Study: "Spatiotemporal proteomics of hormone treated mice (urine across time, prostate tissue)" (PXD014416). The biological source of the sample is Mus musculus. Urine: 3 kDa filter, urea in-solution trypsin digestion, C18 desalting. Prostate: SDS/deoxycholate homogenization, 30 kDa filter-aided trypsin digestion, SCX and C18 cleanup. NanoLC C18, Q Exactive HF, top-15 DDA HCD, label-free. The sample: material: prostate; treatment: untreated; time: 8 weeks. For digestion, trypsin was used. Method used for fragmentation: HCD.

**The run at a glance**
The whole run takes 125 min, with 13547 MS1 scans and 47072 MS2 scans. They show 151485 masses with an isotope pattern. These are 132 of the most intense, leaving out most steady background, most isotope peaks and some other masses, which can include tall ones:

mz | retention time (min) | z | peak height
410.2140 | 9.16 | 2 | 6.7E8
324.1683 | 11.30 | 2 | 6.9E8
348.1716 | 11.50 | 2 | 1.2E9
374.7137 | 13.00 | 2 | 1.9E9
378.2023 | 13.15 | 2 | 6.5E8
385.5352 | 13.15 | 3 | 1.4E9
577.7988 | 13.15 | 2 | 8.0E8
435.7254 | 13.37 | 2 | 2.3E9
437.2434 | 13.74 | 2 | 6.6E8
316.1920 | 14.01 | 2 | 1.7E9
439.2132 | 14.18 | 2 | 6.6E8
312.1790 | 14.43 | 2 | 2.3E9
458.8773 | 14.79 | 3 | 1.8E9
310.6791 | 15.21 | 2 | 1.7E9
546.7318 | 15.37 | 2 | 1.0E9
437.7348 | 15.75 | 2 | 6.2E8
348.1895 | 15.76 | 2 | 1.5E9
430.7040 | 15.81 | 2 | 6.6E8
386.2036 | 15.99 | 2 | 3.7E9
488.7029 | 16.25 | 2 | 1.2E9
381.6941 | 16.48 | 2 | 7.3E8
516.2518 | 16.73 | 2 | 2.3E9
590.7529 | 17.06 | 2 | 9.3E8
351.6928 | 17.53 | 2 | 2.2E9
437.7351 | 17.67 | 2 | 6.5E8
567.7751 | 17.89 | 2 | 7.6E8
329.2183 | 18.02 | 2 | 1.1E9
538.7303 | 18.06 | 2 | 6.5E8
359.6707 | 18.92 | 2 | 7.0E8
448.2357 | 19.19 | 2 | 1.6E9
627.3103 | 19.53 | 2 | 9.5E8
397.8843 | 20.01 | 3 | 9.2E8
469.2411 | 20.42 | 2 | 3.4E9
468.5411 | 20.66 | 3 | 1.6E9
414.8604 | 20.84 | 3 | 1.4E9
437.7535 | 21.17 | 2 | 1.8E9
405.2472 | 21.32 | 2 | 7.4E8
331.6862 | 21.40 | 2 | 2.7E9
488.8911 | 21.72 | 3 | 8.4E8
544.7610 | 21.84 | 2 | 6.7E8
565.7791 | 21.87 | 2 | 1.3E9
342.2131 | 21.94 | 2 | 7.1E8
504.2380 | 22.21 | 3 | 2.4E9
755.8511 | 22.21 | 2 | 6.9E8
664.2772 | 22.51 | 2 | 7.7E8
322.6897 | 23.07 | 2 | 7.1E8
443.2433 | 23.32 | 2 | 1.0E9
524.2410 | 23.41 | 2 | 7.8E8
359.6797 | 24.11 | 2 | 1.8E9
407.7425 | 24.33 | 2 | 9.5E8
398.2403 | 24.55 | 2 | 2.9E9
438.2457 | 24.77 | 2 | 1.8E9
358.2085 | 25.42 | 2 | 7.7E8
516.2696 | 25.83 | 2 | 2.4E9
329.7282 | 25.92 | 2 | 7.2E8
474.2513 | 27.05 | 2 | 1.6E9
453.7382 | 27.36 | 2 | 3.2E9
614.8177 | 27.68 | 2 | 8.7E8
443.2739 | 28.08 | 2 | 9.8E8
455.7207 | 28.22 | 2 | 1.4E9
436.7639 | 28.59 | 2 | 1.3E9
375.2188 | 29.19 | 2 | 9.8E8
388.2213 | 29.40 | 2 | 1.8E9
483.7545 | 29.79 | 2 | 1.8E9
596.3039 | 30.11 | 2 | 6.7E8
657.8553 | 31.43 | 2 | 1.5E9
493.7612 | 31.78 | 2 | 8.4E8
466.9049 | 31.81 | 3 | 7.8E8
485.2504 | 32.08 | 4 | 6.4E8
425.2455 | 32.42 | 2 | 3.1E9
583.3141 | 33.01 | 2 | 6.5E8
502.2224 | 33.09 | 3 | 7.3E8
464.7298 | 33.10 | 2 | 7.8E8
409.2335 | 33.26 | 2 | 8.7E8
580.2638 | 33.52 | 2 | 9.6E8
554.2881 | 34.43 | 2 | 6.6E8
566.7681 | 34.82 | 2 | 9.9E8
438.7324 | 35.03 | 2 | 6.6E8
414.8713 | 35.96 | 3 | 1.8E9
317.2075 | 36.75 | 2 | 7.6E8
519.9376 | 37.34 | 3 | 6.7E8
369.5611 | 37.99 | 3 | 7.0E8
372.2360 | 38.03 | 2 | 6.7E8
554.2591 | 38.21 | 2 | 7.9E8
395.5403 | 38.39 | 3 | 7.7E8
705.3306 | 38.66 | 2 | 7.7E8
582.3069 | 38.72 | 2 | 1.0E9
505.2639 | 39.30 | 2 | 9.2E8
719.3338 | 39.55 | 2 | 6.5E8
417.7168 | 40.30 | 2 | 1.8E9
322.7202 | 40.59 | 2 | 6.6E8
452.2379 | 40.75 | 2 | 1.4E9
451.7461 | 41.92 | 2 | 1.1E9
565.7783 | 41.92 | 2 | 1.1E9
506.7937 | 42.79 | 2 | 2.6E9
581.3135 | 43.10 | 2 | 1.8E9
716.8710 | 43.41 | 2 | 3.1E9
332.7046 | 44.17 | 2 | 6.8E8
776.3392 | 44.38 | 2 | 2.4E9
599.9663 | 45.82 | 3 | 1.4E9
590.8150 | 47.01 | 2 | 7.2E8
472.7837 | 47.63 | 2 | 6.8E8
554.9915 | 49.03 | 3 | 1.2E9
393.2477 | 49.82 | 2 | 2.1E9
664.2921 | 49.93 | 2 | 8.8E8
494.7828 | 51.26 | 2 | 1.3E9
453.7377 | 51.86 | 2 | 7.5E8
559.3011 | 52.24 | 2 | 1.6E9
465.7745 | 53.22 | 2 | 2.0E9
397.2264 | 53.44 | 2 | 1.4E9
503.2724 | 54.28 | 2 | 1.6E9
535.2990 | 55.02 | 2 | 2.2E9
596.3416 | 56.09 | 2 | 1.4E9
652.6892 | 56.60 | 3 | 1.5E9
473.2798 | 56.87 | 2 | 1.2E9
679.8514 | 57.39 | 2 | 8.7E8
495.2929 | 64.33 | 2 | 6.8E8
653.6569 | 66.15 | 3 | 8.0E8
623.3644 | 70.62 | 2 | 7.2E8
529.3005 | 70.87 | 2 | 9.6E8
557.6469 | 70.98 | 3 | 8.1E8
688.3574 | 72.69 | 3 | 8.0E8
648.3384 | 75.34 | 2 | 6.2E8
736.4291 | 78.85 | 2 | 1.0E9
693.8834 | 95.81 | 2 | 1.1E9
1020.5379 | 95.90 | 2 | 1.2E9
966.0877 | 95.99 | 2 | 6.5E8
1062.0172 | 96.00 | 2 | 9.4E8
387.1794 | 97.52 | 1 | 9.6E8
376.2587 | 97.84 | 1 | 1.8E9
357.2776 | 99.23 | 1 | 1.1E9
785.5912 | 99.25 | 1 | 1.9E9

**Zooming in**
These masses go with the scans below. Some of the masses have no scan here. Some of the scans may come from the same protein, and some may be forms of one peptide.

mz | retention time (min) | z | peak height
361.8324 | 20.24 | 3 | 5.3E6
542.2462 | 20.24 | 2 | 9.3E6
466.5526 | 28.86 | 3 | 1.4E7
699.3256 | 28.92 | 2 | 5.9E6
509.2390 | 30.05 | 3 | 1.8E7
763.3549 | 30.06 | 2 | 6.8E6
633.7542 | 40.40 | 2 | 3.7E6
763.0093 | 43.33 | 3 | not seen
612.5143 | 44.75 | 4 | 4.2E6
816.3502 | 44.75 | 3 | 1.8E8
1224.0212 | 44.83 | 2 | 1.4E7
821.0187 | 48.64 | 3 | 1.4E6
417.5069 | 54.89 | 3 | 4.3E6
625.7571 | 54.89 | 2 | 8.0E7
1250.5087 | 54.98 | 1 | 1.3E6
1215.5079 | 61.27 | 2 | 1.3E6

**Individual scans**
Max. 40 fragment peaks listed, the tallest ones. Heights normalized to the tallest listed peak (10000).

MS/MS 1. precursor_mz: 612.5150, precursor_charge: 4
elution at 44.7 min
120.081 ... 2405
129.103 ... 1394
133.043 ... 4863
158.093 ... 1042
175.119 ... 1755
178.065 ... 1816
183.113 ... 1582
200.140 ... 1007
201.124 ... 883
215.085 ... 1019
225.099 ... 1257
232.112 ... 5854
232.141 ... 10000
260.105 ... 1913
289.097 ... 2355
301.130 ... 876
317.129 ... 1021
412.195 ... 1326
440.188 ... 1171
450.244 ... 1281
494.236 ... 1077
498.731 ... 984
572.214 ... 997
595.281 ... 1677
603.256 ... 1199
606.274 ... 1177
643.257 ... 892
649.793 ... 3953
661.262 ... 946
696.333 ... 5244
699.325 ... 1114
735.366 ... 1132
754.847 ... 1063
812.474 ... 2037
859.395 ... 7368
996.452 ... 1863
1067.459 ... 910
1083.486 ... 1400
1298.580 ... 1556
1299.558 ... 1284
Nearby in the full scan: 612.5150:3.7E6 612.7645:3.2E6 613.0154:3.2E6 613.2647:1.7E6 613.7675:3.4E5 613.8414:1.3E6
ID: C[+57.0215]VGEGSATC[+57.0215]QVSGASHYTTFDGR (0.99)
Protein: Mucin-2 (Fcgbpl1, E9PVG8)
Fragment ions: 175.119 -> y1 | 232.141 -> y2 | 494.236 -> y4 | 595.281 -> y5 | 696.333 -> y6 | 859.395 -> y7 | 996.452 -> y8 | 498.731 -> y8(2+) | 1083.486 -> y9 | 606.274 -> y11(2+) | 1298.580 -> y12 | 649.793 -> y12(2+) | 699.325 -> y13(2+) | 260.105 -> b2 | 317.129 -> b3 | 661.262 -> b7 | 158.093 -> y1-17 | 754.847 -> y14-17(2+) | 572.214 -> b6-18 | 643.257 -> b7-18 | 133.043 -> a1 | 232.112 -> a2 | 225.099 -> int(SH) | 289.097 -> int(C[+57.0215]Q) | 301.130 -> int(HY) | 120.081 -> imm. F

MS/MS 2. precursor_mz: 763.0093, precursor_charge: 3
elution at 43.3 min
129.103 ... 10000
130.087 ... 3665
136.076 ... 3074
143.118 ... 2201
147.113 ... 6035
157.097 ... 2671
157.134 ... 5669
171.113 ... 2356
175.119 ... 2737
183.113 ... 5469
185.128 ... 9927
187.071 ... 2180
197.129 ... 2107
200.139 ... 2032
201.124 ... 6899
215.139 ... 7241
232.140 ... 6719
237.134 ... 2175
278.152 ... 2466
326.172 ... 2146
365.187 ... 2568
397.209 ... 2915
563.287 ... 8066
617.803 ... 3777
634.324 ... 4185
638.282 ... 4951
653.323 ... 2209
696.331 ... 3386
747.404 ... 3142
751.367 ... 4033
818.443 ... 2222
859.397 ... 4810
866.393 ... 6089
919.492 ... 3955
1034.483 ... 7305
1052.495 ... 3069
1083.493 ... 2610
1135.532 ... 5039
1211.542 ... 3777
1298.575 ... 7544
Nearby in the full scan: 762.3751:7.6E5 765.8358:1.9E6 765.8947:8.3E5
Compared with scan 1, this peptide measures about 160.02 Da lighter. Recurring here: that scan's y1, y2, y6, y7, y9 and y12.
ID: VGEGSATC[+57.0215]QVSGASHYTTFDGR (0.90)
Protein: Mucin-2 (Fcgbpl1, E9PVG8)
Fragment ions: 175.119 -> y1 | 232.140 -> y2 | 696.331 -> y6 | 859.397 -> y7 | 1083.493 -> y9 | 1211.542 -> y11 | 1298.575 -> y12 | 157.097 -> b2 | 129.103 -> a2 | 136.076 -> imm. Y

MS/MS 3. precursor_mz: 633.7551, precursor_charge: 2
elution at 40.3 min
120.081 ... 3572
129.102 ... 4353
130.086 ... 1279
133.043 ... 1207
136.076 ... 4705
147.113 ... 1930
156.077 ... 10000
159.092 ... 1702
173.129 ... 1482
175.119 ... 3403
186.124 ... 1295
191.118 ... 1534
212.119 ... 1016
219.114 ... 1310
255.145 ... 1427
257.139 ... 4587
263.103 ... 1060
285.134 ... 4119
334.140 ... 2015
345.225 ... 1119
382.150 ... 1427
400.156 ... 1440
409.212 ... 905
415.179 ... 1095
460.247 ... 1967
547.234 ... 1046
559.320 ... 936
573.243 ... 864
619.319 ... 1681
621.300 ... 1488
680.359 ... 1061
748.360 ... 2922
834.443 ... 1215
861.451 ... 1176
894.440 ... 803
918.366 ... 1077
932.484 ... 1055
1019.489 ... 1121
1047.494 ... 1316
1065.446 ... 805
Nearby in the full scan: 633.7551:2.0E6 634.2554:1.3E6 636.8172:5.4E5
ID: HFDFM[+15.9949]GTC[+57.0215]VH (0.99)
Protein: Mucin-2 (Fcgbpl1, E9PVG8)
Fragment ions: 156.077 -> y1 | 255.145 -> y2 | 415.179 -> y3 | 573.243 -> y5 | 285.134 -> b2 | 400.156 -> b3 | 547.234 -> b4 | 1065.446 -> y9-64 | 382.150 -> b3-18 | 257.139 -> a2 | 120.081 -> imm. F | 133.043 -> imm. C(cam)

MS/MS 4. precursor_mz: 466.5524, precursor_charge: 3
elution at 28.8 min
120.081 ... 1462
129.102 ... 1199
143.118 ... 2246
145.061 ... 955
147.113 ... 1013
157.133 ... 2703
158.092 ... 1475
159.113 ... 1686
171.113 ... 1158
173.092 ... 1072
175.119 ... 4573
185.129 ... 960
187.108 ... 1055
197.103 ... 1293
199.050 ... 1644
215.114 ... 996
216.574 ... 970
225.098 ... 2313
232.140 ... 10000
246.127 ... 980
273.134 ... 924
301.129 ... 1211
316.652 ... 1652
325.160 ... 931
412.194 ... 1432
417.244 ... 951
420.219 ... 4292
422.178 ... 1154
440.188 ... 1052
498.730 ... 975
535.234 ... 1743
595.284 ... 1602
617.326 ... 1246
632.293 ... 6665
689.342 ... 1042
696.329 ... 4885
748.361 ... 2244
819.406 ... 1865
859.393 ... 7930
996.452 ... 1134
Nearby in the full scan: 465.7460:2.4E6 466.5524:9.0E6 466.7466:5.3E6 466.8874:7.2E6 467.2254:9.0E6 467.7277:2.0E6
Relative to scan 2, this peptide measures about 889.37 Da lighter. Recurring here: that scan's y1, y2, y6 and y7.
ID: VSGASHYTTFDGR (0.99)
Protein: Mucin-2 (Fcgbpl1, E9PVG8)
Fragment ions: 175.119 -> y1 | 232.140 -> y2 | 595.284 -> y5 | 696.329 -> y6 | 859.393 -> y7 | 996.452 -> y8 | 498.730 -> y8(2+) | 187.108 -> b2 | 158.092 -> y1-17 | 215.114 -> y2-17 | 159.113 -> a2 | 145.061 -> int(SG) | 197.103 -> int(SH-28) | 225.098 -> int(SH) | 273.134 -> int(HY-28) | 301.129 -> int(HY) | 120.081 -> imm. F

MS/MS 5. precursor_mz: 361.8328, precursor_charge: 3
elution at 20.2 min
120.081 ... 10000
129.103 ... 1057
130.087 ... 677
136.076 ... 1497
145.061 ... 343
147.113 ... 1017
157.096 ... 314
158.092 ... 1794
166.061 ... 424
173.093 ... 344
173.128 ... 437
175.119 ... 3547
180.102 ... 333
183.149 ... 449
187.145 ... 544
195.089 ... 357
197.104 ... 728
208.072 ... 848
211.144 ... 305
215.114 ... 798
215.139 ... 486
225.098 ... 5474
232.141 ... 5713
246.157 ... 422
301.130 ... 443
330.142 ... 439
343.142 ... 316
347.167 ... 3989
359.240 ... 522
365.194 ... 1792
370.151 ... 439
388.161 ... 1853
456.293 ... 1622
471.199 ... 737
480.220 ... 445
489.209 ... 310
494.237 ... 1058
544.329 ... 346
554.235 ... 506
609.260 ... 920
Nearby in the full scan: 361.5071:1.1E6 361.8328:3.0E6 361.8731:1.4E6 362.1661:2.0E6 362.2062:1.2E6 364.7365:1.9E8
Relative to scan 1, the neutral mass is about 1363.55 Da lighter. Shared peaks include scan 1's y1, y2 and y4.
ID: SHYTTFDGR (0.99)
Protein: Mucin-2 (Fcgbpl1, E9PVG8)
Fragment ions: 175.119 -> y1 | 232.141 -> y2 | 347.167 -> y3 | 494.237 -> y4 | 225.098 -> b2 | 388.161 -> b3 | 489.209 -> b4 | 158.092 -> y1-17 | 215.114 -> y2-17 | 330.142 -> y3-17 | 370.151 -> b3-18 | 471.199 -> b4-18 | 197.104 -> a2 | 301.130 -> int(HY) | 120.081 -> imm. F | 136.076 -> imm. Y

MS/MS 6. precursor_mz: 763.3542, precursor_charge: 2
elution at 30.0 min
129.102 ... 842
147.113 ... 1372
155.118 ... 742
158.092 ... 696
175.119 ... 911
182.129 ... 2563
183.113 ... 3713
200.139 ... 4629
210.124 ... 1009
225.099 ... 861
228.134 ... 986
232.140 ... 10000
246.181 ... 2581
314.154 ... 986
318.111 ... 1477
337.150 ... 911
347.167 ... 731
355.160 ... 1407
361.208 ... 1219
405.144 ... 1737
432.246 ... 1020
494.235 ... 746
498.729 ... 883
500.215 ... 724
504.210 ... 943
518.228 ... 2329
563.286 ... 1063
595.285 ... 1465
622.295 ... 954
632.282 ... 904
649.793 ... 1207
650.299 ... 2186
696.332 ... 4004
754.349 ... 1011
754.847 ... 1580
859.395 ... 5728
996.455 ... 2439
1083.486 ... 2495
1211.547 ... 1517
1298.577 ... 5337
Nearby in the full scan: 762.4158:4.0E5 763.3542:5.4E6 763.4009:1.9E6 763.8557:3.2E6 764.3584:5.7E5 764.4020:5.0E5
Compared with scan 4, this peptide measures about 128.06 Da heavier. Shared peaks include that scan's y1, y2, y5, y6, y7, y8 and y8(2+).
ID: QVSGASHYTTFDGR (0.99)
Protein: Mucin-2 (Fcgbpl1, E9PVG8)
Fragment ions: 175.119 -> y1 | 232.140 -> y2 | 347.167 -> y3 | 494.235 -> y4 | 595.285 -> y5 | 696.332 -> y6 | 859.395 -> y7 | 996.455 -> y8 | 498.729 -> y8(2+) | 1083.486 -> y9 | 1211.547 -> y11 | 1298.577 -> y12 | 649.793 -> y12(2+) | 228.134 -> b2 | 158.092 -> y1-17 | 210.124 -> b2-18 | 355.160 -> b4-17 | 200.139 -> a2 | 754.349 -> precursor-18(2+) | 754.847 -> precursor-17(2+) | 225.099 -> int(SH)

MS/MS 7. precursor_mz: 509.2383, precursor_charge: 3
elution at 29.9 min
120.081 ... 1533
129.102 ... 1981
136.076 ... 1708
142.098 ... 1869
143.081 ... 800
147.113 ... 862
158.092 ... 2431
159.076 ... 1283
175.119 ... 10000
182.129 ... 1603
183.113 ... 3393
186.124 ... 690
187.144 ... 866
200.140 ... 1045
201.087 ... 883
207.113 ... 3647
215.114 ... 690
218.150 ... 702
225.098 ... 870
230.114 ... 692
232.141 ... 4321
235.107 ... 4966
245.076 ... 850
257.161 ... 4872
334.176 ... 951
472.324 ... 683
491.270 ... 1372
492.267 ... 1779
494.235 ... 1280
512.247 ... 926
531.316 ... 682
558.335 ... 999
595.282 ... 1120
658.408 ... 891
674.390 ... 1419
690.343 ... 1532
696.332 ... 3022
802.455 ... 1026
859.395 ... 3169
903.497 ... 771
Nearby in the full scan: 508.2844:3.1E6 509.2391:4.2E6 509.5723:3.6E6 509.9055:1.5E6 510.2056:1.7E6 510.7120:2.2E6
The same neutral mass as scan 6, at another charge and at about the same time. Recurring here: that scan's y1, y2, y4, y5, y6 and y7.
ID: QVSGASHYTTFDGR (0.90)
Protein: Mucin-2 (Fcgbpl1, E9PVG8)
Fragment ions: 175.119 -> y1 | 232.141 -> y2 | 494.235 -> y4 | 595.282 -> y5 | 696.332 -> y6 | 859.395 -> y7 | 158.092 -> y1-17 | 215.114 -> y2-17 | 512.247 -> b6-18 | 200.140 -> a2 | 159.076 -> int(AS) | 225.098 -> int(SH) | 120.081 -> imm. F | 136.076 -> imm. Y

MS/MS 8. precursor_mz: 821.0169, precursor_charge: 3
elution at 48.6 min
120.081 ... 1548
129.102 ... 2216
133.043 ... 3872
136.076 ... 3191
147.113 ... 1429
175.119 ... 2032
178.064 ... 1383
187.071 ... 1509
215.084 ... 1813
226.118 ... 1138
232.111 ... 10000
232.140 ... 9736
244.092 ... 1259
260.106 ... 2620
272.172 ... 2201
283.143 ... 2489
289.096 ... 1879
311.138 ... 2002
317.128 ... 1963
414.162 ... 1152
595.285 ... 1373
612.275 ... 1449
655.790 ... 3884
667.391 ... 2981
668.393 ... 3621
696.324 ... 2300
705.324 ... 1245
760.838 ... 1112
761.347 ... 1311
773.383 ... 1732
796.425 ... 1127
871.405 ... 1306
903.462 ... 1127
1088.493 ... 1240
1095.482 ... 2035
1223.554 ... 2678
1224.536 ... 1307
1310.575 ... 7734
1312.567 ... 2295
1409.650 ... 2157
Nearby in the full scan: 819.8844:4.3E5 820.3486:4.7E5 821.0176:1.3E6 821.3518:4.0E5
ID: unassigned

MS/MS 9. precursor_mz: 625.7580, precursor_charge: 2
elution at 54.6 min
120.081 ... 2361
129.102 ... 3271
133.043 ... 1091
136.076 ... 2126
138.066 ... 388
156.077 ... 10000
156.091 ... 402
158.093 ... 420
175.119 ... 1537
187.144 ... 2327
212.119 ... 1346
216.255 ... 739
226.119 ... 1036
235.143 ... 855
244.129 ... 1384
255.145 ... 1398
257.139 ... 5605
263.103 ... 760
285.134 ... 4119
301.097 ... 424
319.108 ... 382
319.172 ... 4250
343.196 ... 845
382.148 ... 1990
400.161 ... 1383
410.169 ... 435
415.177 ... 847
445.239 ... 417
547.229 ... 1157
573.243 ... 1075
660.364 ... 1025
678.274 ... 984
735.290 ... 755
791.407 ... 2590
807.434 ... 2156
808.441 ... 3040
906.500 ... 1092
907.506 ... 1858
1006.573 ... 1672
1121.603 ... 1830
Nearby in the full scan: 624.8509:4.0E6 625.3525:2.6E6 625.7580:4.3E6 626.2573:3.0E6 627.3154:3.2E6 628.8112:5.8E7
Relative to scan 3, this peptide measures about 15.99 Da lighter. Recurring here: scan 3's b2, b3, b4, y1, y2, y3 and y5.
ID: HFDFMGTC[+57.0215]VH (0.99)
Protein: Mucin-2 (Fcgbpl1, E9PVG8)
Fragment ions: 156.077 -> y1 | 255.145 -> y2 | 415.177 -> y3 | 573.243 -> y5 | 285.134 -> b2 | 400.161 -> b3 | 547.229 -> b4 | 678.274 -> b5 | 735.290 -> b6 | 138.066 -> y1-18 | 382.148 -> b3-18 | 257.139 -> a2 | 263.103 -> int(FD) | 301.097 -> int(GTC[+57.0215]-18) | 319.108 -> int(GTC[+57.0215]) | 410.169 -> int(FDF) | 120.081 -> imm. F | 133.043 -> imm. C(cam)

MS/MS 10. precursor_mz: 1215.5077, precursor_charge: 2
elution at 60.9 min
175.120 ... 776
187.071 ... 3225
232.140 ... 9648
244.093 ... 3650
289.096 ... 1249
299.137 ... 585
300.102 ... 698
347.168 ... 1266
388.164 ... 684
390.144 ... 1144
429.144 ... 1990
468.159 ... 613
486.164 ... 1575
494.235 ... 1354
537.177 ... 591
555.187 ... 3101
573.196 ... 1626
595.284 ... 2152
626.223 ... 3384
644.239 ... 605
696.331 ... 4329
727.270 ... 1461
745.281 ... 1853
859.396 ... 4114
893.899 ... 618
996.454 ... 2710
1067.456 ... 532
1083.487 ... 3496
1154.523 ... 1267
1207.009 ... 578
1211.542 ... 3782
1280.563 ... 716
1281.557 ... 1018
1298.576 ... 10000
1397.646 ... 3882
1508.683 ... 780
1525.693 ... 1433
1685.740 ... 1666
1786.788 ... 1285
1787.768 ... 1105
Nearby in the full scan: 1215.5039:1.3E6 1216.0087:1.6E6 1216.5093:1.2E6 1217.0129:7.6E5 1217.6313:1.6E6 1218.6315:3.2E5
Against scan 1, the neutral mass is about 17.03 Da lighter. The peaks in common include that scan's y2, y4, y5, y6, y7, y8, y9 and y12. Shifted by that mass: that scan's b3 to 300.102, b7 to 644.239.
ID: C[+39.9949]VGEGSATC[+57.0215]QVSGASHYTTFDGR (0.70)
Protein: Mucin-2 (Fcgbpl1, E9PVG8), if the peptide is right
Fragment ions: 175.120 -> y1 | 232.140 -> y2 | 347.168 -> y3 | 494.235 -> y4 | 595.284 -> y5 | 696.331 -> y6 | 859.396 -> y7 | 996.454 -> y8 | 1083.487 -> y9 | 1154.523 -> y10 | 1211.542 -> y11 | 1298.576 -> y12 | 1397.646 -> y13 | 1525.693 -> y14 | 1685.740 -> y15 | 1786.788 -> y16 | 893.899 -> y16(2+) | 300.102 -> b3 | 429.144 -> b4 | 486.164 -> b5 | 573.196 -> b6 | 644.239 -> b7 | 745.281 -> b8 | 1280.563 -> y12-18 | 1281.557 -> y12-17 | 1508.683 -> y14-17 | 468.159 -> b5-18 | 555.187 -> b6-18 | 626.223 -> b7-18 | 727.270 -> b8-18 | 1207.009 -> precursor-17(2+) | 187.071 -> int(GE) | 244.093 -> int(GEG) | 289.096 -> int(C[+57.0215]Q) | 388.164 -> int(C[+57.0215]QV) | 390.144 -> int(TC[+57.0215]Q)

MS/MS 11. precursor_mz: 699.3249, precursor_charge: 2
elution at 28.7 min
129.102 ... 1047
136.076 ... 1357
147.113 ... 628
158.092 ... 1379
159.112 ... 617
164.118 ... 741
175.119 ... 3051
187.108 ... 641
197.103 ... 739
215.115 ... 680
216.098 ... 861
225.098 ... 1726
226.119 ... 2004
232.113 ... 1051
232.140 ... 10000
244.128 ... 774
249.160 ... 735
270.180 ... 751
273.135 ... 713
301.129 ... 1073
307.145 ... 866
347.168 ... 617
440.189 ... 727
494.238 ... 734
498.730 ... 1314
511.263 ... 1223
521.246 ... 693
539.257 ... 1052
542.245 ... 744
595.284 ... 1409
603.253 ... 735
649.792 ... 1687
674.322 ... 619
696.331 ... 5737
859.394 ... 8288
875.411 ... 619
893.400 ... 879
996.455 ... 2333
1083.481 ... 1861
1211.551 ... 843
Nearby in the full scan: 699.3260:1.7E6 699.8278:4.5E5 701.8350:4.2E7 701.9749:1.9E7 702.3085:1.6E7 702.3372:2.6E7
The same neutral mass as scan 4, in a different charge state and at about the same time. Recurring here: that scan's b2, y1, y2, y5, y6, y7, y8 and y8(2+).
ID: VSGASHYTTFDGR (0.99)
Protein: Mucin-2 (Fcgbpl1, E9PVG8)
Fragment ions: 175.119 -> y1 | 232.140 -> y2 | 347.168 -> y3 | 494.238 -> y4 | 595.284 -> y5 | 696.331 -> y6 | 859.394 -> y7 | 996.455 -> y8 | 498.730 -> y8(2+) | 1083.481 -> y9 | 542.245 -> y9(2+) | 1211.551 -> y11 | 649.792 -> y12(2+) | 187.108 -> b2 | 244.128 -> b3 | 539.257 -> b6 | 158.092 -> y1-17 | 215.115 -> y2-17 | 226.119 -> b3-18 | 521.246 -> b6-18 | 159.112 -> a2 | 511.263 -> a6 | 197.103 -> int(SH-28) | 216.098 -> int(SGA) | 225.098 -> int(SH) | 273.135 -> int(HY-28) | 301.129 -> int(HY) | 136.076 -> imm. Y

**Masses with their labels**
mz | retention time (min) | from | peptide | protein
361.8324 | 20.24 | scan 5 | SHYTTFDGR | Fcgbpl1
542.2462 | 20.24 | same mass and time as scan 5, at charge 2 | SHYTTFDGR | Fcgbpl1
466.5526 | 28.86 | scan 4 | VSGASHYTTFDGR | Fcgbpl1
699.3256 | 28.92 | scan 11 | VSGASHYTTFDGR | Fcgbpl1
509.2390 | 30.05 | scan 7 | QVSGASHYTTFDGR | Fcgbpl1
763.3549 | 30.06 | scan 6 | QVSGASHYTTFDGR | Fcgbpl1
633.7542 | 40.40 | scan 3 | HFDFM[+15.9949]GTC[+57.0215]VH | Fcgbpl1
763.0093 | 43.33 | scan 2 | VGEGSATC[+57.0215]QVSGASHYTTFDGR | Fcgbpl1
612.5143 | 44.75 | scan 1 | C[+57.0215]VGEGSATC[+57.0215]QVSGASHYTTFDGR | Fcgbpl1
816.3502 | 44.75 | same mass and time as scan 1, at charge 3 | C[+57.0215]VGEGSATC[+57.0215]QVSGASHYTTFDGR | Fcgbpl1
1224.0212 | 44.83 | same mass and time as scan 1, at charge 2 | C[+57.0215]VGEGSATC[+57.0215]QVSGASHYTTFDGR | Fcgbpl1
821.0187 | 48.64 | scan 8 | unlabelled | -
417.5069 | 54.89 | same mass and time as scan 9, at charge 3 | HFDFMGTC[+57.0215]VH | Fcgbpl1
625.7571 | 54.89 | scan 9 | HFDFMGTC[+57.0215]VH | Fcgbpl1
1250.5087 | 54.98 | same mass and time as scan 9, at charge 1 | HFDFMGTC[+57.0215]VH | Fcgbpl1
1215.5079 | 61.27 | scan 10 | C[+39.9949]VGEGSATC[+57.0215]QVSGASHYTTFDGR (uncertain) | Fcgbpl1, if the peptide is right

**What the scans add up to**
- Scans 1, 2, 3, 4, 5, 6, 7, 9 and 11: 6 peptides of Mucin-2 (Fcgbpl1, E9PVG8). These scans cover residues 826-858 of its 2581 residues. Scan 10 may belong here too.